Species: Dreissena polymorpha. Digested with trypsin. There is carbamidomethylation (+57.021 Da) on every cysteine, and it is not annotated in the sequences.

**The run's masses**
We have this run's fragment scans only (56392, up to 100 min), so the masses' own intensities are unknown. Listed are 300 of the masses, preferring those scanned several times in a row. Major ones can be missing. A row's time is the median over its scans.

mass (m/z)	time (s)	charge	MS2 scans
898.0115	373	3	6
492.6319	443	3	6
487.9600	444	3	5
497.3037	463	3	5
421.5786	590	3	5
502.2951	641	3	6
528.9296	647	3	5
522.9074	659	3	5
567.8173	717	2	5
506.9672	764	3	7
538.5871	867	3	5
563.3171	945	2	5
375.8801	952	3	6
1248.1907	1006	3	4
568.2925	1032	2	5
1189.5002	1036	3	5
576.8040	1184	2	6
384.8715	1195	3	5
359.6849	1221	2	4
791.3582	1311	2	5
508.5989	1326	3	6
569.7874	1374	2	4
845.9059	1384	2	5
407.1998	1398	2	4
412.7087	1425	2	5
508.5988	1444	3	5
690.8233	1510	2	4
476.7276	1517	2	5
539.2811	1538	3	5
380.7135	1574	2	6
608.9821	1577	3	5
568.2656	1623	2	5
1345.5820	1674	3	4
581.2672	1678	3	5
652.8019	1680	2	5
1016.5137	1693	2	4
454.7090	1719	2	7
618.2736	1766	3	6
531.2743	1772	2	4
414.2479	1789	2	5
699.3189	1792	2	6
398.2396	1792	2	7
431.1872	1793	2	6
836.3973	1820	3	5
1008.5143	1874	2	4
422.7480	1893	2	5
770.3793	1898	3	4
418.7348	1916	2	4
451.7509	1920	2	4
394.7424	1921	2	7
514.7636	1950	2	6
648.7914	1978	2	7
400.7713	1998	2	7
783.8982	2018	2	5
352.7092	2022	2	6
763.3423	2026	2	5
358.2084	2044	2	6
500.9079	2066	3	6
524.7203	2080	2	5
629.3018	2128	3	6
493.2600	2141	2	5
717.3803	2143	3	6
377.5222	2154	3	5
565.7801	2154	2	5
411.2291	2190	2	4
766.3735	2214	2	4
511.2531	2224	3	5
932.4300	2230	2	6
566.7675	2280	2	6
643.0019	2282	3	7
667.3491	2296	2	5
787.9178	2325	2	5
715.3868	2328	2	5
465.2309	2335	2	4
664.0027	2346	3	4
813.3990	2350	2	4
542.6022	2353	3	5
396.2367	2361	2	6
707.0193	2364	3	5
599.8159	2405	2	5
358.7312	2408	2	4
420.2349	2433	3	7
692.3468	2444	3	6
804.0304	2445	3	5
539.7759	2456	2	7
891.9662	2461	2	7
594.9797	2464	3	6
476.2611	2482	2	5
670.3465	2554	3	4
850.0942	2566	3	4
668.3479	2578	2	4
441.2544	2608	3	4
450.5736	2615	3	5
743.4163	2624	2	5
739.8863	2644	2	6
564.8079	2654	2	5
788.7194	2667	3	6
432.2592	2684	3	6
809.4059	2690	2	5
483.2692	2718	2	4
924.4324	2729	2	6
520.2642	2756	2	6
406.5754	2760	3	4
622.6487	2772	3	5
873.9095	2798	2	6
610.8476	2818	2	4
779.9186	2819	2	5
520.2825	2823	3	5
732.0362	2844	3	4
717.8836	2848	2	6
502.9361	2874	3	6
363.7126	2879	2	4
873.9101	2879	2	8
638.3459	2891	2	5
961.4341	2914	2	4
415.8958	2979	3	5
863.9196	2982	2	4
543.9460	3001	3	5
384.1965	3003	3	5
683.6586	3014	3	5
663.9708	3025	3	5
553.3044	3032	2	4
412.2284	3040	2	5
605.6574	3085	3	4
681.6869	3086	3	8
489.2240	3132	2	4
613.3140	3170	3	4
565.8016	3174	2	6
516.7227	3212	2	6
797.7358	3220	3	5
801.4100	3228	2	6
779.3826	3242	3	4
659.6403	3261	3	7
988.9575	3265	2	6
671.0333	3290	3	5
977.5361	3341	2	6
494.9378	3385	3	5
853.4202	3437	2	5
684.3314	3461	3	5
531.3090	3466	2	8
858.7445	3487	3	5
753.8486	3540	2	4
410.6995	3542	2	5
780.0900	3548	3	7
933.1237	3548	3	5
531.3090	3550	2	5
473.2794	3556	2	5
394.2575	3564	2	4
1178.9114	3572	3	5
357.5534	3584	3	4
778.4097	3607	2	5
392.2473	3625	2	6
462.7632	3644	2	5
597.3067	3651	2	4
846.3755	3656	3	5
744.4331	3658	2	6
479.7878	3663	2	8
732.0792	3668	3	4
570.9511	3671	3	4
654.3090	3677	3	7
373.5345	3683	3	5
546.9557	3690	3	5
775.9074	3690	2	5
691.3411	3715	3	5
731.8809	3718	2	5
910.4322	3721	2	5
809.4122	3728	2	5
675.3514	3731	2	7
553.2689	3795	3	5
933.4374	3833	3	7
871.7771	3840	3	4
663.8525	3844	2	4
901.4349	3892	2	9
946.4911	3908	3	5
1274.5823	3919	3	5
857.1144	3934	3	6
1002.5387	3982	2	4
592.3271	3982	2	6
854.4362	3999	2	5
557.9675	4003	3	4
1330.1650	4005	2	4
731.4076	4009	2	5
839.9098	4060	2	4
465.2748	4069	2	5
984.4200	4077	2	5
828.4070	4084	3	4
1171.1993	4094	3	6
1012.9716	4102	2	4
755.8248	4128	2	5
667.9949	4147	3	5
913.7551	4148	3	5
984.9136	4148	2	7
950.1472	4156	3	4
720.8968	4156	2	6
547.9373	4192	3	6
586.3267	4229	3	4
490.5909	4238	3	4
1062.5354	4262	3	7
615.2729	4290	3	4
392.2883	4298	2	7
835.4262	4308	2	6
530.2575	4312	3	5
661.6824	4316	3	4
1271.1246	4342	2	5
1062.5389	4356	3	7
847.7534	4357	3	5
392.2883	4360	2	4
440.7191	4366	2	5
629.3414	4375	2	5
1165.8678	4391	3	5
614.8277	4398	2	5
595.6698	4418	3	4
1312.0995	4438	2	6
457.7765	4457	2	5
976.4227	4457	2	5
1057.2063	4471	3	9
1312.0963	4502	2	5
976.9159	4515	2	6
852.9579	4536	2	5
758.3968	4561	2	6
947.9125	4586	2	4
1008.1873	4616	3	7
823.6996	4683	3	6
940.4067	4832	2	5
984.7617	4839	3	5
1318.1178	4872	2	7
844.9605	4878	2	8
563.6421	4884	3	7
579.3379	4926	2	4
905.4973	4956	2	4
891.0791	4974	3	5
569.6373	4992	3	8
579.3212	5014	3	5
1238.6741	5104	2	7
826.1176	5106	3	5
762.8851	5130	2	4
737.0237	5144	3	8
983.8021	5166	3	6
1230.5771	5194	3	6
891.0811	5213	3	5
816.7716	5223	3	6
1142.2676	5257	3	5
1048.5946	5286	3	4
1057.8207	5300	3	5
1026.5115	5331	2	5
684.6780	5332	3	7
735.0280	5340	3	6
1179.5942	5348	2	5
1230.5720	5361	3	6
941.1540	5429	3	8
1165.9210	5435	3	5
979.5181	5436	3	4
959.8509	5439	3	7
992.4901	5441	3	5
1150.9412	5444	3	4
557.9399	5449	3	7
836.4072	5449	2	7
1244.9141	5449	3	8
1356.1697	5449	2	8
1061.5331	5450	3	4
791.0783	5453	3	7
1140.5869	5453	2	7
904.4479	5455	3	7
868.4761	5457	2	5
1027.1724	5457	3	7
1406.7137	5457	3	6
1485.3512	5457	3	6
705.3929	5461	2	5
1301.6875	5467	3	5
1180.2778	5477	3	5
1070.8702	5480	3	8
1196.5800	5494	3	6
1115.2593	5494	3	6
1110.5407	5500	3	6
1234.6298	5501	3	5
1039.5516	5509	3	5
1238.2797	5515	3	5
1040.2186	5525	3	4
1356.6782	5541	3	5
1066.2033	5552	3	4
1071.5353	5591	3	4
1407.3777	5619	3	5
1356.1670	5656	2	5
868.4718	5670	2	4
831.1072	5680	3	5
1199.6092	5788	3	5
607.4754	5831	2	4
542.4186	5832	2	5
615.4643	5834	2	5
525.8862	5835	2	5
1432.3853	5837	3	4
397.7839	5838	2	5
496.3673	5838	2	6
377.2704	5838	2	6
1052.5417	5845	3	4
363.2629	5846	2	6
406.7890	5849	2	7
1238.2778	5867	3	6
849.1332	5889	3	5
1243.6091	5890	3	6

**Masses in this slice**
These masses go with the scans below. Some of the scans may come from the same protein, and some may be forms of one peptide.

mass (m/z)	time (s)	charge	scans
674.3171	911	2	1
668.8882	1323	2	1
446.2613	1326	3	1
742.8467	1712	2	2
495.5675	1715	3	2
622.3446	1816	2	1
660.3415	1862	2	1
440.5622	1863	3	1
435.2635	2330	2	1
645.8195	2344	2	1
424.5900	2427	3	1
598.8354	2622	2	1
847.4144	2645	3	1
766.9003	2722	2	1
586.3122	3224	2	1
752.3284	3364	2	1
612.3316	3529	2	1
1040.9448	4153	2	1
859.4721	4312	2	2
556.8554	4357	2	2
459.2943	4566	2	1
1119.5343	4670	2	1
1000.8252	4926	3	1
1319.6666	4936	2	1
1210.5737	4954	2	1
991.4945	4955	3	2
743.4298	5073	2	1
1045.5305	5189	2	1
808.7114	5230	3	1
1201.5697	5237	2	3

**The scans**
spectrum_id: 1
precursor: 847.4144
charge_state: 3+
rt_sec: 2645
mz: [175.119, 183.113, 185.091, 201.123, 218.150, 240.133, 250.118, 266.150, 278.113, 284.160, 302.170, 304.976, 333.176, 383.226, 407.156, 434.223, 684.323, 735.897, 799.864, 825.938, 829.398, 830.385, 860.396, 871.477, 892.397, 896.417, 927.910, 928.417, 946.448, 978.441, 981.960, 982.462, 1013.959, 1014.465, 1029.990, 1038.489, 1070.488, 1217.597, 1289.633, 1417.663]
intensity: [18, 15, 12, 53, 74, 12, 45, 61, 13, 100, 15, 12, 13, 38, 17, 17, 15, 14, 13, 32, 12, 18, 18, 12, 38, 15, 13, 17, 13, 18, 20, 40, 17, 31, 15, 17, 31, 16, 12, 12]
Interpretation: VTTVLATAGQGNDRPM[Oxidation]EVSYTDAK
ID confidence: 99%
Source protein: Protein kinase domain-containing protein (DPMN_078182, A0A9D3YM83)
Annotated peaks: 183.113 [b(2)-H2O]; 201.123 [b(2)]; 218.150 [y(2)]; 284.160 [b(3)-H2O]; 302.170 [b(3)]; 333.176 [y(3)]; 383.226 [b(4)-H2O]; 434.223 [y(4)]; 684.323 [y(6)]; 799.864 [y(14) 2+]; 860.396 [y(16)-CH4SO 2+]; 892.397 [y(16) 2+]; 927.910 [y(17) 2+]; 928.417 [y(17) 2+ M+1]; 978.441 [y(18) 2+]; 981.960 [y(19)-CH4SO 2+]; 982.462 [y(19)-CH4SO 2+ M+1]; 1013.959 [y(19) 2+]; 1014.465 [y(19) 2+ M+1]

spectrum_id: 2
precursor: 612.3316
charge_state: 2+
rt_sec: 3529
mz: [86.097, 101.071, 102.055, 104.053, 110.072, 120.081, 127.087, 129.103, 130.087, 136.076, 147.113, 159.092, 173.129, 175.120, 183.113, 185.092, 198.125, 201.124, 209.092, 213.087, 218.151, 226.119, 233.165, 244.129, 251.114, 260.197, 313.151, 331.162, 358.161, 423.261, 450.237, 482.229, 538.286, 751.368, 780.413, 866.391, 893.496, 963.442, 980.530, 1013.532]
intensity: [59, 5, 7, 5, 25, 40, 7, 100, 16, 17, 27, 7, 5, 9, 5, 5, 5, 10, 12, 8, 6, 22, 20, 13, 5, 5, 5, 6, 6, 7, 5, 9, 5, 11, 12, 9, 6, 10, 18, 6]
Interpretation: DKSILEDYIK
ID confidence: 99%
Source protein: Serpin domain-containing protein (DPMN_055935, A0A9D4HR26)
Annotated peaks: 86.097 [Imm-L/I]; 102.055 [Imm-E]; 129.103 [y(1)-H2O]; 130.087 [y(1)-NH3]; 136.076 [Imm-Y]; 147.113 [y(1)]; 226.119 [b(2)-H2O]; 244.129 [b(2)]; 260.197 [y(2)]; 313.151 [b(3)-H2O]; 331.162 [b(3)]; 358.161 [LED internal]; 423.261 [y(3)]; 538.286 [y(4)]; 780.413 [y(6)]; 893.496 [y(7)]; 980.530 [y(8)]
Another precursor seems to contribute: LFPDSVDAMTK [z=2] - 450.237 [y(4)]; 751.368 [y(7)]; 866.391 [y(8)]; 963.442 [y(9)]

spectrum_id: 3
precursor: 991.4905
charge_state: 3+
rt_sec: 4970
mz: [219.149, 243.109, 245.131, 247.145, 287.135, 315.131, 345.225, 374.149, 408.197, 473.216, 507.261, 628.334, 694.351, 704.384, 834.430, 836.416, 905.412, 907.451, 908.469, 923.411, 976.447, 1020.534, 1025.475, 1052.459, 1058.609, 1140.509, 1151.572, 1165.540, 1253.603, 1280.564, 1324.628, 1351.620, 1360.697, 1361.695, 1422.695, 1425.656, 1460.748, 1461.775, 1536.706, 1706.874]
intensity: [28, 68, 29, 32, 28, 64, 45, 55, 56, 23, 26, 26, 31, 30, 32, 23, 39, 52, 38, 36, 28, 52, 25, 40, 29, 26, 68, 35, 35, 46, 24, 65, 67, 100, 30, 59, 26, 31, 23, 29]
Interpretation: NQMVSTLQFQSNDQQSILADAEQFVK selected as M+3
ID confidence: 55%
Source protein: a variant or close relative of Serpin domain-containing protein (DPMN_055935, A0A9D4HR26), if the peptide is right
Annotated peaks: 243.109 [b(2)]; 374.149 [b(3)]; 473.216 [b(4)]; 836.416 [y(7)]; 907.451 [y(8)]; 1020.534 [y(9)]

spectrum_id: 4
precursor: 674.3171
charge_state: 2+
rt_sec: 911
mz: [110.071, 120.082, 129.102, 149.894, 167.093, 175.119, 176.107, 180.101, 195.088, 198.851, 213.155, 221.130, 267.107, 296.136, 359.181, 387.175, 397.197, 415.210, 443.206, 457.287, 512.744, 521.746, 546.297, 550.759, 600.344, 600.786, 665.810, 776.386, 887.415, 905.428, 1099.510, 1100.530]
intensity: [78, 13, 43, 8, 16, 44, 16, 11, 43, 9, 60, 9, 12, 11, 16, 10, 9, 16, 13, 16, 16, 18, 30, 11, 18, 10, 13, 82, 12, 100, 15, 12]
Interpretation: FTGHETEAAQTR
ID confidence: 99%
Source protein: Serpin domain-containing protein (DPMN_055935, A0A9D4HR26)
Annotated peaks: 110.071 [Imm-H]; 120.082 [Imm-F]; 167.093 [GH-CO internal]; 175.119 [y(1)]; 195.088 [GH internal]; 221.130 [a(2)]; 267.107 [HE internal]; 296.136 [TGH internal]; 415.210 [a(4)]; 443.206 [b(4)]; 512.744 [y(9)-H2O 2+]; 521.746 [y(9) 2+]; 546.297 [y(5)]; 600.786 [y(11) 2+]; 665.810 [precursor-NH3 2+]; 776.386 [y(7)]; 887.415 [y(8)-H2O]; 905.428 [y(8)]; 1099.510 [y(10)]

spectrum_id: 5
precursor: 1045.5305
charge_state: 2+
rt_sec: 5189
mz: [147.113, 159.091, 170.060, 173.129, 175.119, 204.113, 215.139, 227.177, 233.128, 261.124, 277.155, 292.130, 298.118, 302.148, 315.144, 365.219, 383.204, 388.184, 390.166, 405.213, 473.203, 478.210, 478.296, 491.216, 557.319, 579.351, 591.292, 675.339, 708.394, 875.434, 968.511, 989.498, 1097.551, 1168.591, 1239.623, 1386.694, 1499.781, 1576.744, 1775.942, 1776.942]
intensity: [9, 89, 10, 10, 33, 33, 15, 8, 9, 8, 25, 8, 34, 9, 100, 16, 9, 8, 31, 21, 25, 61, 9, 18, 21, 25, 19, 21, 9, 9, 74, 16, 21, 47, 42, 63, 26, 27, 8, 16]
Interpretation: WQYLLFAAEPYETIAFK
ID confidence: 90%
Source protein: Splicing factor 3A subunit 2 (DPMN_053575, A0A9D4CMW1)
Annotated peaks: 147.113 [y(1)]; 159.091 [Imm-W]; 215.139 [TI internal]; 227.177 [LL internal]; 233.128 [PY-CO internal]; 261.124 [PY internal]; 277.155 [y(2)-NH3]; 292.130 [QY internal]; 298.118 [b(2)-NH3]; 315.144 [b(2)]; 365.219 [y(3)]; 390.166 [EPY internal]; 405.213 [QYL internal]; 478.210 [b(3)]; 491.216 [PYET internal]; 579.351 [y(5)]; 591.292 [b(4)]; 675.339 [PYETIA internal]; 708.394 [y(6)]; 968.511 [y(8)]; 1097.551 [y(9)]; 1168.591 [y(10)]; 1239.623 [y(11)]; 1386.694 [y(12)]; 1499.781 [y(13)]; 1775.942 [y(15)]; 1776.942 [y(15) M+1]

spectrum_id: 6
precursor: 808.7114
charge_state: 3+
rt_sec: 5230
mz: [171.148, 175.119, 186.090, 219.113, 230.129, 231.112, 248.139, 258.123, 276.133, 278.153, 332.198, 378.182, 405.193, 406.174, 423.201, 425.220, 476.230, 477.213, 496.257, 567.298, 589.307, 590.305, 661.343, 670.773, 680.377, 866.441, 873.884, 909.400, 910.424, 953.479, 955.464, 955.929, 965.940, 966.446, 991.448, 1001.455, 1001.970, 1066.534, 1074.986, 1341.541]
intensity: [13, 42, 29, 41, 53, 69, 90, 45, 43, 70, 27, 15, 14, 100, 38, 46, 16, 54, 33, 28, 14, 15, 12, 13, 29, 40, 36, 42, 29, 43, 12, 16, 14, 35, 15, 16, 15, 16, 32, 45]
Interpretation: QFFALAGNADEGDLSGELAAFMK plus a sodium ion in place of a proton (+21.982 Da), site not determined
ID confidence: 90%
Source protein: Uncharacterized protein (DPMN_118369, A0A9D4JLL8)
Annotated peaks: 219.113 [FA internal]; 248.139 [a(2)]; 258.123 [b(2)-H2O]; 276.133 [b(2)]; 278.153 [y(2)]; 332.198 [FAL internal]; 405.193 [b(3)-H2O]; 406.174 [b(3)-NH3]; 423.201 [b(3)]; 425.220 [y(3)]; 476.230 [b(4)-H2O]; 477.213 [b(4)-NH3]; 496.257 [y(4)]; 567.298 [y(5)]; 589.307 [b(5)-H2O]; 680.377 [y(6)]; 866.441 [y(8)]; 873.884 [y(17) 2+]; 909.400 [y(18) 2+]; 953.479 [y(9)]; 965.940 [y(19) 2+]; 1001.455 [y(20) 2+]; 1074.986 [y(21) 2+]; 1341.541 [b(13)-NH3]

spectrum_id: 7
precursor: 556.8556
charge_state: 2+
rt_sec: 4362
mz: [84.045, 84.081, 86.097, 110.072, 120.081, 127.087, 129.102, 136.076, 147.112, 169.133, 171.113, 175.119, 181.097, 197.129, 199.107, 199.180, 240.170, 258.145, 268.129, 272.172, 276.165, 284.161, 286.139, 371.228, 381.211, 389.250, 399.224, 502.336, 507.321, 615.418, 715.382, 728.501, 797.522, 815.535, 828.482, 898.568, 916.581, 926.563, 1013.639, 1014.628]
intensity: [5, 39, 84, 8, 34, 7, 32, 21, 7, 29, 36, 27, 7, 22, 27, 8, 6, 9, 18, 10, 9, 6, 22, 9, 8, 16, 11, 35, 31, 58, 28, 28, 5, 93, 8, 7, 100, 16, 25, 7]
Interpretation: VPTSLLLLTR
ID confidence: 99%
Source protein: Mitochondrial proton/calcium exchanger protein (DPMN_163735, A0A9D4ETU7)
Annotated peaks: 86.097 [Imm-L/I]; 169.133 [a(2)]; 171.113 [PT-CO internal]; 175.119 [y(1)]; 181.097 [PT-H2O internal]; 197.129 [b(2)]; 199.107 [PT internal]; 268.129 [PTS-H2O internal]; 276.165 [y(2)]; 286.139 [PTS internal]; 389.250 [y(3)]; 399.224 [PTSL internal]; 502.336 [y(4)]; 507.321 [y(9) 2+]; 615.418 [y(5)]; 728.501 [y(6)]; 797.522 [y(7)-H2O]; 815.535 [y(7)]; 898.568 [y(8)-H2O]; 916.581 [y(8)]; 1013.639 [y(9)]

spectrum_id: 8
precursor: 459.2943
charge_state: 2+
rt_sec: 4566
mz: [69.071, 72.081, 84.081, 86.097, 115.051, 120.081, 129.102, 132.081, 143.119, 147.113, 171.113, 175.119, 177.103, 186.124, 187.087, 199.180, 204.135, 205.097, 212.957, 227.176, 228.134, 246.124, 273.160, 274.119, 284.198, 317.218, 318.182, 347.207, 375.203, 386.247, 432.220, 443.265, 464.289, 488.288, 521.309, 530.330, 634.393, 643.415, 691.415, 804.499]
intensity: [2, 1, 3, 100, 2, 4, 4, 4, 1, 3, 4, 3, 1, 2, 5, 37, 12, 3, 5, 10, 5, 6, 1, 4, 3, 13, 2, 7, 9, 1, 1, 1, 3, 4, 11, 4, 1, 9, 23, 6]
Interpretation: ILGIGFLGK
ID confidence: 99%
Source protein: Mitochondrial proton/calcium exchanger protein (DPMN_163735, A0A9D4ETU7)
Annotated peaks: 84.081 [Imm-K-NH3]; 86.097 [Imm-L/I]; 120.081 [Imm-F]; 129.102 [y(1)-H2O]; 143.119 [LG-CO internal]; 147.113 [y(1)]; 171.113 [LG internal]; 177.103 [GF-CO internal]; 186.124 [y(2)-H2O]; 199.180 [a(2)]; 204.135 [y(2)]; 205.097 [GF internal]; 227.176 [b(2)]; 228.134 [GIG internal]; 284.198 [b(3)]; 317.218 [y(3)]; 318.182 [IGF internal]; 375.203 [GIGF internal]; 464.289 [y(4)]; 521.309 [y(5)]; 634.393 [y(6)]; 691.415 [y(7)]; 804.499 [y(8)]

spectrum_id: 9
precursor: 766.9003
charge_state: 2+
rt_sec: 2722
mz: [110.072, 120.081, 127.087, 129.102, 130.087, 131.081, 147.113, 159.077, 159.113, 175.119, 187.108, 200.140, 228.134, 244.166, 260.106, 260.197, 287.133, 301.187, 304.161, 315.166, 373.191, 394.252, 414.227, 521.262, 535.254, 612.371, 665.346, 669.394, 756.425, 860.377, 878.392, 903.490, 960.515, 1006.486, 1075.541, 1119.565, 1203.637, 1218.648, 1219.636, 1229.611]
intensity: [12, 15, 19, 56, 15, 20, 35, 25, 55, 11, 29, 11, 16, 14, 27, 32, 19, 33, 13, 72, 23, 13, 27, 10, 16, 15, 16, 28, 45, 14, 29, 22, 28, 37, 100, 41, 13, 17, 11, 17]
Interpretation: SVQVIKDEVCDLK
ID confidence: 99%
Source protein: Mitochondrial proton/calcium exchanger protein (DPMN_163735, A0A9D4ETU7)
Annotated peaks: 129.102 [y(1)-H2O]; 130.087 [y(1)-NH3]; 147.113 [y(1)]; 159.113 [a(2)]; 187.108 [b(2)]; 200.140 [VQ-CO internal]; 228.134 [VQ internal]; 260.106 [VC internal]; 260.197 [y(2)]; 315.166 [b(3)]; 535.254 [y(4)]; 665.346 [y(11)-NH3 2+]; 860.377 [y(7)-H2O]; 878.392 [y(7)]; 1006.486 [y(8)]; 1119.565 [y(9)]; 1218.648 [y(10)]

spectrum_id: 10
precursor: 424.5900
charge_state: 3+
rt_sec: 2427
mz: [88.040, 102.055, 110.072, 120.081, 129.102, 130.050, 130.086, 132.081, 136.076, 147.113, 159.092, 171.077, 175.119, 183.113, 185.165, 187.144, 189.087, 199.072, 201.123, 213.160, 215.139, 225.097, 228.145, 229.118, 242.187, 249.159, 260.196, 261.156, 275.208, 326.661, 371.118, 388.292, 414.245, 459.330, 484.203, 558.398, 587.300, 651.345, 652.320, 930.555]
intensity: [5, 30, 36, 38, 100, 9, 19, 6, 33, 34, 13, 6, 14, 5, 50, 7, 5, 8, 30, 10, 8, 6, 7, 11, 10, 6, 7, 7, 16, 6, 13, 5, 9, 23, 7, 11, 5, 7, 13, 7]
Interpretation: LVESGDLVAIKK
ID confidence: 99%
Source protein: Protein kinase domain-containing protein (DPMN_078182, A0A9D3YM83)
Annotated peaks: 88.040 [Imm-D]; 102.055 [Imm-E]; 129.102 [y(1)-H2O]; 130.086 [y(1)-NH3]; 147.113 [y(1)]; 185.165 [a(2)]; 213.160 [b(2)]; 275.208 [y(2)]; 388.292 [y(3)]; 459.330 [y(4)]; 558.398 [y(5)]; 930.555 [y(9)]

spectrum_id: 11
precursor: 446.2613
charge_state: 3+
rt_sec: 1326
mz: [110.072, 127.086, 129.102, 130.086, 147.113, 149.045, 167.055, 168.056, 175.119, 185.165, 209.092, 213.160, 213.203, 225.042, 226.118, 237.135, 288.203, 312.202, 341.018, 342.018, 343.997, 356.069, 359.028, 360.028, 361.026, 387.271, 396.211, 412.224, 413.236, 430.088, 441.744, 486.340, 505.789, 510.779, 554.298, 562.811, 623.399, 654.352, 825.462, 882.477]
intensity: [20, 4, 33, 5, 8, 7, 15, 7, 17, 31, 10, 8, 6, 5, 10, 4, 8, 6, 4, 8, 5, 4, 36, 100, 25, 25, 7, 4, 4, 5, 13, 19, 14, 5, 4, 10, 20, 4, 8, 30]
Interpretation: VLNKGSDHVVLR
ID confidence: 99%
Source protein: Serpin domain-containing protein (DPMN_055935, A0A9D4HR26)
Annotated peaks: 110.072 [Imm-H]; 175.119 [y(1)]; 185.165 [a(2)]; 213.160 [b(2)]; 237.135 [HV internal]; 288.203 [y(2)]; 312.202 [y(5) 2+]; 387.271 [y(3)]; 413.236 [y(7) 2+]; 441.744 [y(8) 2+]; 486.340 [y(4)]; 505.789 [y(9) 2+]; 554.298 [y(10)-NH3 2+]; 562.811 [y(10) 2+]; 623.399 [y(5)]; 825.462 [y(7)]; 882.477 [y(8)]

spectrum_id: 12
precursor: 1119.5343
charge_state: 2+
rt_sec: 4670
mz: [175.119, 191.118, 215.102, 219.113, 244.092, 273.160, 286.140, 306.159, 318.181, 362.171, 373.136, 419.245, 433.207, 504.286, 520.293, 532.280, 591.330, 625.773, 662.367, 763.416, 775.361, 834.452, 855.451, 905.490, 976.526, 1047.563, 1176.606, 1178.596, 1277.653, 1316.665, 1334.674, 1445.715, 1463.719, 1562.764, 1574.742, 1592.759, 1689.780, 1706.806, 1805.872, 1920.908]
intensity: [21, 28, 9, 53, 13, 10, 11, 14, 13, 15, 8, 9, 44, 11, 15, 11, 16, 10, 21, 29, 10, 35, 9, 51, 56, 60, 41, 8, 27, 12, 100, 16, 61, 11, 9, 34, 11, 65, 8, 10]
Interpretation: AFVDVNEEGTEAAAATAATIMR
ID confidence: 99%
Source protein: Serpin domain-containing protein (DPMN_055935, A0A9D4HR26)
Annotated peaks: 175.119 [y(1)]; 191.118 [a(2)]; 215.102 [VD internal]; 219.113 [b(2)]; 244.092 [NE internal]; 306.159 [y(2)]; 318.181 [b(3)]; 362.171 [FVD internal]; 373.136 [NEE internal]; 419.245 [y(3)]; 433.207 [b(4)]; 504.286 [a(5)]; 520.293 [y(4)]; 532.280 [b(5)]; 591.330 [y(5)]; 662.367 [y(6)]; 763.416 [y(7)]; 775.361 [b(7)]; 834.452 [y(8)]; 905.490 [y(9)]; 976.526 [y(10)]; 1047.563 [y(11)]; 1176.606 [y(12)]; 1277.653 [y(13)]; 1316.665 [y(14)-H2O]; 1334.674 [y(14)]; 1445.715 [y(15)-H2O]; 1463.719 [y(15)]; 1574.742 [y(16)-H2O]; 1592.759 [y(16)]; 1689.780 [y(17)-NH3]; 1706.806 [y(17)]; 1805.872 [y(18)]; 1920.908 [y(19)]

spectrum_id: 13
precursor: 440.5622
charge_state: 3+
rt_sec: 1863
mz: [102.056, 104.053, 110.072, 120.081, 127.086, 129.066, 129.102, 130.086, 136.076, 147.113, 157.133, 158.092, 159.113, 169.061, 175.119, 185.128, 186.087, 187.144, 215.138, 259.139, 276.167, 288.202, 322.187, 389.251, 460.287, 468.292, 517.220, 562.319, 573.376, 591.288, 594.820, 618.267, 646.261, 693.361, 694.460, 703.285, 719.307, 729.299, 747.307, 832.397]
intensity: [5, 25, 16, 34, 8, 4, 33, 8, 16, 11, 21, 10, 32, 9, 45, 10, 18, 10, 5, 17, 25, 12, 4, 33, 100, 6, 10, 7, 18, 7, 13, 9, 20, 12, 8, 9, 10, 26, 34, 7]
Interpretation: MNRDETIAITR
ID confidence: 99%
Source protein: 2-oxoglutarate dehydrogenase E1 component/KDG C-terminal domain-containing protein (DPMN_024576, A0A9D4LPZ9)
Annotated peaks: 102.056 [Imm-E]; 104.053 [Imm-M]; 157.133 [IA-CO internal]; 158.092 [y(1)-NH3]; 175.119 [y(1)]; 185.128 [IA internal]; 187.144 [TI-CO internal]; 215.138 [TI internal]; 259.139 [y(2)-NH3]; 276.167 [y(2)]; 389.251 [y(3)]; 460.287 [y(4)]; 517.220 [b(4)]; 573.376 [y(5)]; 594.820 [y(10) 2+]; 618.267 [a(5)]; 646.261 [b(5)]; 729.299 [b(6)-H2O]; 747.307 [b(6)]

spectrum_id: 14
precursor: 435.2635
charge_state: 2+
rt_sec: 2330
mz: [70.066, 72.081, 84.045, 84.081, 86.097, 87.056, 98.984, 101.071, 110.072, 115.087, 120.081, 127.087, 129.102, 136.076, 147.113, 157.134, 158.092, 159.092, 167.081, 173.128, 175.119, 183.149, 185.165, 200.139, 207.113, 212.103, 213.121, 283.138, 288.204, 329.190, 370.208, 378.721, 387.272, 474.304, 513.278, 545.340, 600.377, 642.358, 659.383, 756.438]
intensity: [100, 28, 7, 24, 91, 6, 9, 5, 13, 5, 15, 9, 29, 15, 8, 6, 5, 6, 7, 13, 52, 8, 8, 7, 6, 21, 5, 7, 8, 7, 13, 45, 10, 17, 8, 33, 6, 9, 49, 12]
Interpretation: IPNASVLR
ID confidence: 99%
Source protein: Mitochondrial proton/calcium exchanger protein (DPMN_163735, A0A9D4ETU7)
Annotated peaks: 70.066 [Imm-P]; 72.081 [Imm-V]; 86.097 [Imm-L/I]; 87.056 [Imm-N]; 158.092 [y(1)-NH3]; 175.119 [y(1)]; 183.149 [a(2)]; 212.103 [PN internal]; 283.138 [PNA internal]; 288.204 [y(2)]; 370.208 [y(7)-NH3 2+]; 378.721 [y(7) 2+]; 387.272 [y(3)]; 474.304 [y(4)]; 545.340 [y(5)]; 642.358 [y(6)-NH3]; 659.383 [y(6)]; 756.438 [y(7)]

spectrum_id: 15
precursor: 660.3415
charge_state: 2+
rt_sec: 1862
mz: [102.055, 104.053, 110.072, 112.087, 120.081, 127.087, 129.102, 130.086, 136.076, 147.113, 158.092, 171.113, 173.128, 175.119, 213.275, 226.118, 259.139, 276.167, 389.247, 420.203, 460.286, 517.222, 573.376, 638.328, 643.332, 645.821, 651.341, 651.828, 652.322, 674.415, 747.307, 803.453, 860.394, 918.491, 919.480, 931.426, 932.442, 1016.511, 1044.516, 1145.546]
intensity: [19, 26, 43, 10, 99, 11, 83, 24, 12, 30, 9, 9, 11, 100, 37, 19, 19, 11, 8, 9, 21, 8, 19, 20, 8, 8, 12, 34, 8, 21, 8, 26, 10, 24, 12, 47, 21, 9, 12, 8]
The same neutral mass as scan 13, in a different charge state and at about the same time. Shared peaks include that scan's b(4), b(6), y(1), y(2), y(3), y(4) and y(5).
Interpretation: MNRDETIAITR
ID confidence: 99%
Source protein: 2-oxoglutarate dehydrogenase E1 component/KDG C-terminal domain-containing protein (DPMN_024576, A0A9D4LPZ9)
Annotated peaks: 102.055 [Imm-E]; 104.053 [Imm-M]; 112.087 [Imm-R-NH3]; 158.092 [y(1)-NH3]; 175.119 [y(1)]; 259.139 [y(2)-NH3]; 276.167 [y(2)]; 389.247 [y(3)]; 460.286 [y(4)]; 517.222 [b(4)]; 573.376 [y(5)]; 651.341 [precursor-H2O 2+]; 651.828 [precursor-NH3 2+]; 674.415 [y(6)]; 747.307 [b(6)]; 803.453 [y(7)]; 860.394 [b(7)]; 918.491 [y(8)]; 931.426 [b(8)]; 1016.511 [a(9)]; 1044.516 [b(9)]; 1145.546 [b(10)]

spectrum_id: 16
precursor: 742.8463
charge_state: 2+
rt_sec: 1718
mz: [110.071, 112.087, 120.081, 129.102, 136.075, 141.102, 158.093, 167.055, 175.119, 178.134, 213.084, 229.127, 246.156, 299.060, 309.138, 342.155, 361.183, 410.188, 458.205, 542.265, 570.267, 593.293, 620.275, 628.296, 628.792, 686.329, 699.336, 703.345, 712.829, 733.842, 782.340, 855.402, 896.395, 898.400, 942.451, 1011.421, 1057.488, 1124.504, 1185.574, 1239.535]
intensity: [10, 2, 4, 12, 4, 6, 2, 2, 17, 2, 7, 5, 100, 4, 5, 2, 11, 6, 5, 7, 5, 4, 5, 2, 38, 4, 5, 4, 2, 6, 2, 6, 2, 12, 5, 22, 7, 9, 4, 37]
Interpretation: IDFGHPDRADDAR
ID confidence: 99%
Source protein: Uncharacterized protein (DPMN_118369, A0A9D4JLL8)
Annotated peaks: 110.071 [Imm-H]; 112.087 [Imm-R-NH3]; 120.081 [Imm-F]; 158.093 [y(1)-NH3]; 175.119 [y(1)]; 229.127 [y(2)-NH3]; 246.156 [y(2)]; 342.155 [FGH internal]; 361.183 [y(3)]; 570.267 [b(5)]; 620.275 [b(11) 2+]; 628.792 [y(11) 2+]; 686.329 [y(6)-NH3]; 703.345 [y(6)]; 733.842 [precursor-H2O 2+]; 782.340 [b(7)]; 898.400 [y(8)-NH3]; 1124.504 [b(10)]; 1239.535 [b(11)]

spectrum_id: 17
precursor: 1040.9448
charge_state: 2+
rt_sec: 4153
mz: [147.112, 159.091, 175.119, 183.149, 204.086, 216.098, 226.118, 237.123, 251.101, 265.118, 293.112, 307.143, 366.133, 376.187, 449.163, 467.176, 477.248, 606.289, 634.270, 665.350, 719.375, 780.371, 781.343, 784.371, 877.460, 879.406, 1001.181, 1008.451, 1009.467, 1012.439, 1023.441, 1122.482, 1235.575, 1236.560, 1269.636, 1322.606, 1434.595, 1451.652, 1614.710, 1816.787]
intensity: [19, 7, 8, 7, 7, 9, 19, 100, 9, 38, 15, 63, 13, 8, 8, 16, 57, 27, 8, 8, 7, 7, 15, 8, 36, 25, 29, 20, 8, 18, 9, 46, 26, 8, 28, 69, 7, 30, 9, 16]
Interpretation: TYSDYESLNECLEGICK
ID confidence: 99%
Source protein: Enhancer of rudimentary homolog (DPMN_101622, A0A9D4R8H9)
Annotated peaks: 147.112 [y(1)]; 237.123 [a(2)]; 251.101 [YS internal]; 265.118 [b(2)]; 293.112 [YE internal]; 307.143 [y(2)]; 449.163 [b(4)-H2O]; 467.176 [b(4)]; 477.248 [y(4)]; 606.289 [y(5)]; 719.375 [y(6)]; 879.406 [y(7)]; 1008.451 [y(8)]; 1122.482 [y(9)]; 1235.575 [y(10)]; 1322.606 [y(11)]; 1451.652 [y(12)]; 1614.710 [y(13)]

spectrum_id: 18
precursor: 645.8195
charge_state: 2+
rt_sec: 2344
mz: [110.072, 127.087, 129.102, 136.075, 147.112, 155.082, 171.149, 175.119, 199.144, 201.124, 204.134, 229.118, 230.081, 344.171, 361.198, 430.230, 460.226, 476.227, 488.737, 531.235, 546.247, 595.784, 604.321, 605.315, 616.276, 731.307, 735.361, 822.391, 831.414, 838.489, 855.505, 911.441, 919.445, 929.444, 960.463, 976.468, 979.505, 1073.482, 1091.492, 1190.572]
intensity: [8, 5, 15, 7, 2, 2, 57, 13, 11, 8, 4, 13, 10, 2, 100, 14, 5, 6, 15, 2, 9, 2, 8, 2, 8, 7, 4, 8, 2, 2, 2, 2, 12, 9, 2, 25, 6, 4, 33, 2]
Interpretation: VVDGPSMKDWR selected as M+1
ID confidence: 90%
Source protein: Glyceraldehyde-3-phosphate dehydrogenase (DPMN_123012, A0A9D4GTI0)
Annotated peaks: 127.087 [GP-CO internal]; 155.082 [GP internal]; 171.149 [a(2)]; 175.119 [y(1)]; 199.144 [b(2)]; 344.171 [y(2)-NH3]; 361.198 [y(2)]; 460.226 [y(7) 2+]; 476.227 [y(3)]; 488.737 [y(8) 2+]; 546.247 [y(9) 2+]; 595.784 [y(10) 2+]; 604.321 [y(4)]; 735.361 [y(5)]; 822.391 [y(6)]; 919.445 [y(7)]; 929.444 [b(9)]; 976.468 [y(8)]; 1073.482 [y(9)-H2O]; 1091.492 [y(9)]; 1190.572 [y(10)]

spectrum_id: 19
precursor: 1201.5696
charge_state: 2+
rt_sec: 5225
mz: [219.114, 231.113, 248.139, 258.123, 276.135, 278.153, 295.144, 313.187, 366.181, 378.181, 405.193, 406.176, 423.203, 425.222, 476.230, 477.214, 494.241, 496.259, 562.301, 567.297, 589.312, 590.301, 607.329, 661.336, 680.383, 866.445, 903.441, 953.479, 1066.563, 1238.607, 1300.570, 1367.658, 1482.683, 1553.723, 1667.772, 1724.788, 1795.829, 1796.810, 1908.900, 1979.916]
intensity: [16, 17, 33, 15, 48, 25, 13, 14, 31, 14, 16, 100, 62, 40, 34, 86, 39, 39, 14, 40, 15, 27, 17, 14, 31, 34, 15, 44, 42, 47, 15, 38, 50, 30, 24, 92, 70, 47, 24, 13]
Against scan 6, the neutral mass is about 21.99 Da lighter. The peaks in common include that scan's b(3), y(2), y(3), y(4), y(5), y(6), y(8) and y(9).
Interpretation: QFFALAGNADEGDLSGELAAFMK
ID confidence: 99%
Source protein: Uncharacterized protein (DPMN_118369, A0A9D4JLL8)
Annotated peaks: 219.114 [FA internal]; 248.139 [a(2)]; 258.123 [b(2)-H2O]; 276.135 [b(2)]; 278.153 [y(2)]; 295.144 [FF internal]; 313.187 [ALAG internal]; 366.181 [FFA internal]; 405.193 [b(3)-H2O]; 406.176 [b(3)-NH3]; 423.203 [b(3)]; 425.222 [y(3)]; 476.230 [b(4)-H2O]; 477.214 [b(4)-NH3]; 494.241 [b(4)]; 496.259 [y(4)]; 567.297 [y(5)]; 589.312 [b(5)-H2O]; 590.301 [b(5)-NH3]; 607.329 [b(5)]; 661.336 [b(6)-NH3]; 680.383 [y(6)]; 866.445 [y(8)]; 903.441 [b(9)-NH3]; 953.479 [y(9)]; 1066.563 [y(10)]; 1238.607 [y(12)]; 1367.658 [y(13)]; 1482.683 [y(14)]; 1553.723 [y(15)]; 1667.772 [y(16)]; 1724.788 [y(17)]; 1795.829 [y(18)]; 1908.900 [y(19)]

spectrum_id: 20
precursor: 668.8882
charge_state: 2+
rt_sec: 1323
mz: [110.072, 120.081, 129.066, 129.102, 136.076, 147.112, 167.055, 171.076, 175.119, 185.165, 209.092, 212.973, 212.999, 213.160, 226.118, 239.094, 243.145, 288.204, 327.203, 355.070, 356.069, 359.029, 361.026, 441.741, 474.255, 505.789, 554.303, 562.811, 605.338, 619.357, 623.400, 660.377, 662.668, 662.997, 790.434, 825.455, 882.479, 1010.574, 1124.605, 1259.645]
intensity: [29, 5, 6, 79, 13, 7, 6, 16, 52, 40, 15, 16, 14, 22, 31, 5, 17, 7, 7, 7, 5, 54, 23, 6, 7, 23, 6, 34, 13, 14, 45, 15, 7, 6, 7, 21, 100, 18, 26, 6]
The same neutral mass as scan 11, at another charge and at about the same time. Shared peaks include scan 11's y(1), y(2), y(5), y(7), y(8), y(8) 2+, y(9) 2+ and y(10) 2+.
Interpretation: VLNKGSDHVVLR
ID confidence: 99%
Source protein: Serpin domain-containing protein (DPMN_055935, A0A9D4HR26)
Annotated peaks: 110.072 [Imm-H]; 175.119 [y(1)]; 185.165 [a(2)]; 213.160 [b(2)]; 243.145 [NK internal]; 288.204 [y(2)]; 327.203 [b(3)]; 441.741 [y(8) 2+]; 505.789 [y(9) 2+]; 554.303 [y(10)-NH3 2+]; 562.811 [y(10) 2+]; 619.357 [y(11) 2+]; 623.400 [y(5)]; 660.377 [precursor-NH3 2+]; 825.455 [y(7)]; 882.479 [y(8)]; 1010.574 [y(9)]; 1124.605 [y(10)]

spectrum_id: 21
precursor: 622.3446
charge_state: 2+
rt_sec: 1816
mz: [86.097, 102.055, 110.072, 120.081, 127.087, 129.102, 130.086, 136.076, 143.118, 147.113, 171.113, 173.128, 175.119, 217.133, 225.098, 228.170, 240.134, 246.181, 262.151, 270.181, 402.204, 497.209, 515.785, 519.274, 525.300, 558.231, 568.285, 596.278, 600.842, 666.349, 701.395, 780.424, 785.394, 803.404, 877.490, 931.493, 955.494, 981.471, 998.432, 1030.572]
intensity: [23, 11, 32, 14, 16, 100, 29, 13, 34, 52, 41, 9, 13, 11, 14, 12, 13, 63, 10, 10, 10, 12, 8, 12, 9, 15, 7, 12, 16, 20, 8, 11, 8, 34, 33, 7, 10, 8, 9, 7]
Interpretation: [Carbamyl]-AVVKHFASDVK
ID confidence: 50%
Alternative assignments: AVVK[Carbamyl]HFASDVK (35%)
Source protein: Serpin domain-containing protein (DPMN_055935, A0A9D4HR26)
Annotated peaks, taking the likeliest candidate: 110.072 [Imm-H]; 120.081 [Imm-F]; 129.102 [y(1)-H2O]; 130.086 [y(1)-NH3]; 147.113 [y(1)]; 228.170 [y(2)-H2O]; 246.181 [y(2)]; 402.204 [y(7) 2+]; 515.785 [y(9) 2+]; 519.274 [y(5)]; 666.349 [y(6)]; 785.394 [y(7)-H2O]; 803.404 [y(7)]; 931.493 [y(8)]; 981.471 [b(9)-NH3]; 1030.572 [y(9)]

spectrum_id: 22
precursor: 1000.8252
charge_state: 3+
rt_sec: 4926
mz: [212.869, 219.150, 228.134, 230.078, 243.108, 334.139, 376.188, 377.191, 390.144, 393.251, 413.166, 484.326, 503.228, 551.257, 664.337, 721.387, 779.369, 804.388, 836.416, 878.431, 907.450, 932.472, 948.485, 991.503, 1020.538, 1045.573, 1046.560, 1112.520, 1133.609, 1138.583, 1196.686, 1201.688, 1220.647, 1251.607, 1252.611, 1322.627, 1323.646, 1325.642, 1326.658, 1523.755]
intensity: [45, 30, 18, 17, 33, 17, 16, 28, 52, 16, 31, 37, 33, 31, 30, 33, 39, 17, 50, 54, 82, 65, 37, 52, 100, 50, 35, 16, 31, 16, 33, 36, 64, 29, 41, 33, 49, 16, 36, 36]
Interpretation: NQM[Oxidation]ISTLQFQSNDQQSILADAEQFVK selected as M+1
ID confidence: 85%
Source protein: Serpin domain-containing protein (DPMN_055935, A0A9D4HR26)
Annotated peaks: 243.108 [b(2)]; 390.144 [b(3)]; 393.251 [y(3)]; 503.228 [b(4)]; 721.387 [y(6)]; 804.388 [b(7)]; 836.416 [y(7)]; 907.450 [y(8)]; 1020.538 [y(9)]; 1133.609 [y(10)]; 1220.647 [y(11)]

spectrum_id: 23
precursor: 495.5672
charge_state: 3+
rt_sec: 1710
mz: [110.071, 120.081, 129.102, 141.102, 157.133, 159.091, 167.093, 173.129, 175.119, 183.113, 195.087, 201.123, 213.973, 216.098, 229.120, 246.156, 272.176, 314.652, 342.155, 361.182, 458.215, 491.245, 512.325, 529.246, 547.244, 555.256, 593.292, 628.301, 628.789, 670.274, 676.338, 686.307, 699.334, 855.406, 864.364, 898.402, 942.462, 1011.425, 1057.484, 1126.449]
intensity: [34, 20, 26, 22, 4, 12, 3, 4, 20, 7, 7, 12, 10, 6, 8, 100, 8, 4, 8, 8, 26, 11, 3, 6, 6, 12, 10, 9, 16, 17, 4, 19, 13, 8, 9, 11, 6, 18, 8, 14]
Same neutral mass as scan 16, in a different charge state and at about the same time. Shared peaks include scan 16's y(1), y(2), y(3) and y(11) 2+.
Interpretation: IDFGHPDRADDAR
ID confidence: 99%
Source protein: Uncharacterized protein (DPMN_118369, A0A9D4JLL8)
Annotated peaks: 110.071 [Imm-H]; 120.081 [Imm-F]; 167.093 [GH-CO internal]; 175.119 [y(1)]; 195.087 [GH internal]; 201.123 [a(2)]; 229.120 [b(2)]; 246.156 [y(2)]; 342.155 [FGH internal]; 361.182 [y(3)]; 458.215 [y(8) 2+]; 547.244 [y(5)]; 555.256 [y(10) 2+]; 628.789 [y(11) 2+]; 670.274 [PDRADD internal]; 686.307 [y(12) 2+]; 898.402 [y(8)-NH3]

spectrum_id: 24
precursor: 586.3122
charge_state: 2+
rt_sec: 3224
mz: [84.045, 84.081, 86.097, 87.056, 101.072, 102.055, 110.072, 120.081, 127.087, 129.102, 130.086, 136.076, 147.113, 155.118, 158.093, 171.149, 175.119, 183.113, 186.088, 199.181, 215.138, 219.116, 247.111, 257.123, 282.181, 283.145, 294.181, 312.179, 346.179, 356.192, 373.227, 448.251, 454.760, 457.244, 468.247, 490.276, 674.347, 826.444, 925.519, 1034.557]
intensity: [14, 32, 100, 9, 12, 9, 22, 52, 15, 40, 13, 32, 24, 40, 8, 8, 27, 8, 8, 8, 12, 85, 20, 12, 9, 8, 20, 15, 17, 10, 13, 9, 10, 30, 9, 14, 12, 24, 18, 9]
Interpretation: M[Oxidation]VVANAIYFK
ID confidence: 99%
Source protein: Serpin domain-containing protein (DPMN_055935, A0A9D4HR26)
Annotated peaks: 84.081 [Imm-K-NH3]; 86.097 [Imm-L/I]; 87.056 [Imm-N]; 120.081 [Imm-F]; 129.102 [y(1)-H2O]; 130.086 [y(1)-NH3]; 136.076 [Imm-Y]; 147.113 [y(1)]; 158.093 [AN-CO internal]; 183.113 [b(2)-CH4SO]; 186.088 [AN internal]; 219.116 [a(2)]; 247.111 [b(2)]; 257.123 [ANA internal]; 282.181 [b(3)-CH4SO]; 294.181 [y(2)]; 346.179 [b(3)]; 356.192 [VANA internal]; 457.244 [y(3)]; 826.444 [y(7)]; 925.519 [y(8)]

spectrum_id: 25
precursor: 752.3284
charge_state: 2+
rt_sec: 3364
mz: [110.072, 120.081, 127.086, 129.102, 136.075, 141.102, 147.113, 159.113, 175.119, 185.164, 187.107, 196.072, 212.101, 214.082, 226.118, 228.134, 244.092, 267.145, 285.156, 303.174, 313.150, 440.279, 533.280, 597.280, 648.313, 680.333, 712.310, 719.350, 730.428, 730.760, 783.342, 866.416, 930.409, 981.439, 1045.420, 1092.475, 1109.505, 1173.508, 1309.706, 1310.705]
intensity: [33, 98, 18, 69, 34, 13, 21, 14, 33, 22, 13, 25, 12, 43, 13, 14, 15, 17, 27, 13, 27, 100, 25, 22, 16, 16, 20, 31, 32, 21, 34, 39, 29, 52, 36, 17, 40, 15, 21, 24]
Interpretation: GSSVQDFADFM[Oxidation]QR
ID confidence: 99%
Source protein: Mitochondrial proton/calcium exchanger protein (DPMN_163735, A0A9D4ETU7)
Annotated peaks: 120.081 [Imm-F]; 175.119 [y(1)]; 214.082 [b(3)-H2O]; 303.174 [y(2)]; 313.150 [b(4)-H2O]; 533.280 [y(4)-CH4SO]; 597.280 [y(4)]; 712.310 [y(5)]; 783.342 [y(6)]; 866.416 [y(7)-CH4SO]; 930.409 [y(7)]; 981.439 [y(8)-CH4SO]; 1045.420 [y(8)]; 1173.508 [y(9)]

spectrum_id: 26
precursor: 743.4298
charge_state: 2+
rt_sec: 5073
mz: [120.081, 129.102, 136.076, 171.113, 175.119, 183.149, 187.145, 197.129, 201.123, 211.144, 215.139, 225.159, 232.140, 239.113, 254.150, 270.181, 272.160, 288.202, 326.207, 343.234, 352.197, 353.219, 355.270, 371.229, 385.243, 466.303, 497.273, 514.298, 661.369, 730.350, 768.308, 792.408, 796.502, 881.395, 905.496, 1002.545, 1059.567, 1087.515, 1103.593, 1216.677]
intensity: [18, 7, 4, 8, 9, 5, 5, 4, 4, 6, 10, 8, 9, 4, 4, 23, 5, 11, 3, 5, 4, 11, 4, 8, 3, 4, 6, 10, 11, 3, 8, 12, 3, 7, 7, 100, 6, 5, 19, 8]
Interpretation: LGVLTPLMFPEIR
ID confidence: 99%
Source protein: Thioredoxin domain-containing protein (DPMN_088723, A0A9D4QXI4)
Annotated peaks: 120.081 [Imm-F]; 171.113 [b(2)]; 175.119 [y(1)]; 183.149 [PL-CO internal]; 187.145 [LT-CO internal]; 197.129 [LT-H2O internal]; 211.144 [PL internal]; 215.139 [LT internal]; 270.181 [b(3)]; 288.202 [y(2)]; 371.229 [GVLT internal]; 466.303 [b(5)-H2O]; 497.273 [y(4)-NH3]; 514.298 [y(4)]; 661.369 [y(5)]; 792.408 [y(6)]; 905.496 [y(7)]; 1002.545 [y(8)]; 1103.593 [y(9)]; 1216.677 [y(10)]

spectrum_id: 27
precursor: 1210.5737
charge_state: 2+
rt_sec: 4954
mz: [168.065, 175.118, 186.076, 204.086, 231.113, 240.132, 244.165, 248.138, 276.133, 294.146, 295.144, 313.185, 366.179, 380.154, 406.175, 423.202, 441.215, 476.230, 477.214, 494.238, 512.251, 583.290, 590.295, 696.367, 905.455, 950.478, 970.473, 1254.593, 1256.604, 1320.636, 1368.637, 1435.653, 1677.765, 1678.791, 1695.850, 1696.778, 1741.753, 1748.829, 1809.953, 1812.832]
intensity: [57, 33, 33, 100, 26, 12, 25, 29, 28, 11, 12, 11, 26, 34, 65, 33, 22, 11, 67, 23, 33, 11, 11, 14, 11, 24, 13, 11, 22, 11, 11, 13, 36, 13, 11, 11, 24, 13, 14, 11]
Interpretation: QFFALAGNADEGDLSGELAAFM[Oxidation]K selected as M+2
ID confidence: 60%
Alternative assignments: QFFALAGN[Deamidated]ADEGDLSGELAAFM[Oxidation]K selected as M+1 (25%)
Source protein: Uncharacterized protein (DPMN_118369, A0A9D4JLL8)
Annotated peaks, taking the likeliest candidate: 248.138 [a(2)]; 276.133 [b(2)]; 294.146 [y(2)]; 313.185 [ALAG internal]; 366.179 [FFA internal]; 406.175 [b(3)-NH3]; 423.202 [b(3)]; 441.215 [y(3)]; 476.230 [b(4)-H2O]; 477.214 [b(4)-NH3]; 494.238 [b(4)]; 512.251 [y(4)]; 583.290 [y(5)]; 590.295 [b(5)-NH3]; 696.367 [y(6)]; 1254.593 [y(12)]

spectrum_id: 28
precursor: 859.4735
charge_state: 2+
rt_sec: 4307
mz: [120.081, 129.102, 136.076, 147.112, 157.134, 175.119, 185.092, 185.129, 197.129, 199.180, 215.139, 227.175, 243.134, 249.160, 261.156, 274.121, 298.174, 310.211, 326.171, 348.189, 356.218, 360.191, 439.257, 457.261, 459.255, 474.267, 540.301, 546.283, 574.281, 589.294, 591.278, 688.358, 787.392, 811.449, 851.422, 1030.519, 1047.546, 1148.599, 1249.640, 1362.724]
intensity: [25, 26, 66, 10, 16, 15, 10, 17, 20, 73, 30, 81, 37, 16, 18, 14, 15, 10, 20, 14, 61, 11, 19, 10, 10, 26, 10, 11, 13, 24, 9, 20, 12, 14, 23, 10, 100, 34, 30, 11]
Interpretation: LLELTTPVYVDNVNK
ID confidence: 99%
Source protein: Thioredoxin domain-containing protein (DPMN_088723, A0A9D4QXI4)
Annotated peaks: 129.102 [y(1)-H2O]; 136.076 [Imm-Y]; 147.112 [y(1)]; 197.129 [PV internal]; 199.180 [a(2)]; 215.139 [LT internal]; 227.175 [b(2)]; 243.134 [LE internal]; 261.156 [y(2)]; 298.174 [TPV internal]; 356.218 [b(3)]; 360.191 [PVY internal]; 474.267 [y(4)]; 589.294 [y(5)]; 688.358 [y(6)]; 851.422 [y(7)]; 1030.519 [y(9)-NH3]; 1047.546 [y(9)]; 1148.599 [y(10)]; 1249.640 [y(11)]; 1362.724 [y(12)]

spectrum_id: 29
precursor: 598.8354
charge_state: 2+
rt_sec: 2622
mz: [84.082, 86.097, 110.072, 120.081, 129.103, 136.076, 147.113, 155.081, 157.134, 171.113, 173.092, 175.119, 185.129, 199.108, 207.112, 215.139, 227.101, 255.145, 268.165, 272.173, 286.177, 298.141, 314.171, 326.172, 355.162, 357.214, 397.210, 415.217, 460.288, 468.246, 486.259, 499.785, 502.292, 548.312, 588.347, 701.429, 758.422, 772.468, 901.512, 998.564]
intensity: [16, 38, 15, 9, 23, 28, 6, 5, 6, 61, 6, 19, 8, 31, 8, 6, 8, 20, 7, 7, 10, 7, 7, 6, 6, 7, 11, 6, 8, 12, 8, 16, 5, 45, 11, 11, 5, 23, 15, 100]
Interpretation: TPPEAIQVVSR
ID confidence: 99%
Source protein: Protein kinase domain-containing protein (DPMN_078182, A0A9D3YM83)
Annotated peaks: 86.097 [Imm-L/I]; 157.134 [AI-CO internal]; 171.113 [a(2)]; 175.119 [y(1)]; 185.129 [AI internal]; 199.108 [b(2)]; 227.101 [PE internal]; 268.165 [a(3)]; 286.177 [VVS internal]; 298.141 [PEA internal]; 314.171 [EAI internal]; 460.288 [y(4)]; 499.785 [y(9) 2+]; 548.312 [y(10) 2+]; 588.347 [y(5)]; 701.429 [y(6)]; 772.468 [y(7)]; 901.512 [y(8)]; 998.564 [y(9)]

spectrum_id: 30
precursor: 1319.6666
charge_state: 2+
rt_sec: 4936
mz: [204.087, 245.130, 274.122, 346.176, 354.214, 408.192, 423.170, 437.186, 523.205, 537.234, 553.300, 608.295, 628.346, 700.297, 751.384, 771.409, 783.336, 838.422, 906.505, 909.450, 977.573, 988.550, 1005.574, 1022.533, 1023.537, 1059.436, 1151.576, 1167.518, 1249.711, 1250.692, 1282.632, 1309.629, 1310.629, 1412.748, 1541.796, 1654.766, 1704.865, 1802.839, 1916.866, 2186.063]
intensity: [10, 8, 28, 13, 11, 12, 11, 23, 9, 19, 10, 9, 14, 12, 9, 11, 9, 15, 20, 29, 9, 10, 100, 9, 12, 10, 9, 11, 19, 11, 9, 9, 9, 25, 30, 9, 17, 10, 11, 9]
Interpretation: KGPAPLNLDVPFYEYTEENSVVVG selected as M+1
ID confidence: 85%
Source protein: Cytochrome b-c1 complex subunit Rieske, mitochondrial (DPMN_176716, A0A9D4E9Z3)
Annotated peaks: 245.130 [PF internal]; 354.214 [b(4)]; 408.192 [PFY internal]; 523.205 [EYTE internal]; 537.234 [PFYE internal]; 553.300 [PLNLD internal]; 700.297 [PFYEY internal]; 771.409 [b(14) 2+]; 906.505 [b(9)]; 977.573 [a(10)]; 988.550 [b(10)-NH3]; 1005.574 [b(10)]; 1249.711 [b(12)]; 1310.629 [precursor-NH3 2+]; 1412.748 [b(13)]; 1541.796 [b(14)]; 1704.865 [b(15)]

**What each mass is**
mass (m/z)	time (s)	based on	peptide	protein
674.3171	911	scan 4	FTGHETEAAQTR	Serpin domain-containing protein (A0A9D4HR26)
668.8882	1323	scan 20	VLNKGSDHVVLR	Serpin domain-containing protein (A0A9D4HR26)
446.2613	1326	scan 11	VLNKGSDHVVLR	Serpin domain-containing protein (A0A9D4HR26)
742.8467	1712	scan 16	IDFGHPDRADDAR	Uncharacterized protein (A0A9D4JLL8)
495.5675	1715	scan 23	IDFGHPDRADDAR	Uncharacterized protein (A0A9D4JLL8)
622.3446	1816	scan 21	[Carbamyl]-AVVKHFASDVK (site uncertain)	Serpin domain-containing protein (A0A9D4HR26)
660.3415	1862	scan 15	MNRDETIAITR	2-oxoglutarate dehydrogenase E1 component/KDG C-terminal domain-containing protein (A0A9D4LPZ9)
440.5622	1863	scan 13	MNRDETIAITR	2-oxoglutarate dehydrogenase E1 component/KDG C-terminal domain-containing protein (A0A9D4LPZ9)
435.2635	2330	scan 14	IPNASVLR	Mitochondrial proton/calcium exchanger protein (A0A9D4ETU7)
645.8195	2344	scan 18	VVDGPSMKDWR selected as M+1	Glyceraldehyde-3-phosphate dehydrogenase (A0A9D4GTI0)
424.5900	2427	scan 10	LVESGDLVAIKK	Protein kinase domain-containing protein (A0A9D3YM83)
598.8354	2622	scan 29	TPPEAIQVVSR	Protein kinase domain-containing protein (A0A9D3YM83)
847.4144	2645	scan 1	VTTVLATAGQGNDRPM[Oxidation]EVSYTDAK	Protein kinase domain-containing protein (A0A9D3YM83)
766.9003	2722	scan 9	SVQVIKDEVCDLK	Mitochondrial proton/calcium exchanger protein (A0A9D4ETU7)
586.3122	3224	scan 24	M[Oxidation]VVANAIYFK	Serpin domain-containing protein (A0A9D4HR26)
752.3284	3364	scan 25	GSSVQDFADFM[Oxidation]QR	Mitochondrial proton/calcium exchanger protein (A0A9D4ETU7)
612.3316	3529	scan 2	DKSILEDYIK	Serpin domain-containing protein (A0A9D4HR26)
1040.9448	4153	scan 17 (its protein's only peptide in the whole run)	TYSDYESLNECLEGICK	Enhancer of rudimentary homolog (A0A9D4R8H9) (rests on one peptide)
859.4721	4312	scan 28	LLELTTPVYVDNVNK	Thioredoxin domain-containing protein (A0A9D4QXI4)
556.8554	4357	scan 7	VPTSLLLLTR	Mitochondrial proton/calcium exchanger protein (A0A9D4ETU7)
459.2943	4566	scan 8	ILGIGFLGK	Mitochondrial proton/calcium exchanger protein (A0A9D4ETU7)
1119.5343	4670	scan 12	AFVDVNEEGTEAAAATAATIMR	Serpin domain-containing protein (A0A9D4HR26)
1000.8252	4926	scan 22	NQM[Oxidation]ISTLQFQSNDQQSILADAEQFVK selected as M+1	Serpin domain-containing protein (A0A9D4HR26)
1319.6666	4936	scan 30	KGPAPLNLDVPFYEYTEENSVVVG selected as M+1	Cytochrome b-c1 complex subunit Rieske, mitochondrial (A0A9D4E9Z3)
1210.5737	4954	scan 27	QFFALAGNADEGDLSGELAAFM[Oxidation]K selected as M+2 (uncertain)	Uncharacterized protein (A0A9D4JLL8)
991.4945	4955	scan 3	NQMVSTLQFQSNDQQSILADAEQFVK selected as M+3 (uncertain)	a variant or close relative of Serpin domain-containing protein (A0A9D4HR26), if the peptide is right
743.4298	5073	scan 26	LGVLTPLMFPEIR	Thioredoxin domain-containing protein (A0A9D4QXI4)
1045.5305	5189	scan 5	WQYLLFAAEPYETIAFK	Splicing factor 3A subunit 2 (A0A9D4CMW1)
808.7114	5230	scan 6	QFFALAGNADEGDLSGELAAFMK and a sodium ion in place of a proton (+21.982 Da), position not fixed by the fragments	Uncharacterized protein (A0A9D4JLL8)
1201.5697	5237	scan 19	QFFALAGNADEGDLSGELAAFMK	Uncharacterized protein (A0A9D4JLL8)

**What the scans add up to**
- Scans 1, 10 and 29: 3 peptides of Protein kinase domain-containing protein (DPMN_078182, A0A9D3YM83). These scans cover residues 35-58, 73-84 and 307-317 of its 422 residues.
- Scans 2, 4, 11, 12, 20, 21, 22 and 24: 7 peptides of Serpin domain-containing protein (DPMN_055935, A0A9D4HR26). These scans cover residues 49-86, 96-116, 158-167, 314-335 and 369-380 of its 383 residues. Scan 3 may belong here too.
- Scans 6, 16, 19, 23 and 27: 2 peptides of Uncharacterized protein (DPMN_118369, A0A9D4JLL8). These scans cover residues 93-128 of its 153 residues.
- Scans 7, 8, 9, 14 and 25: 5 peptides of Mitochondrial proton/calcium exchanger protein (DPMN_163735, A0A9D4ETU7). These scans cover residues 117-129, 320-332, 372-388 and 453-462 of its 865 residues.
- Scans 26 and 28: 2 peptides of Thioredoxin domain-containing protein (DPMN_088723, A0A9D4QXI4). These scans cover residues 133-147 and 257-269 of its 312 residues.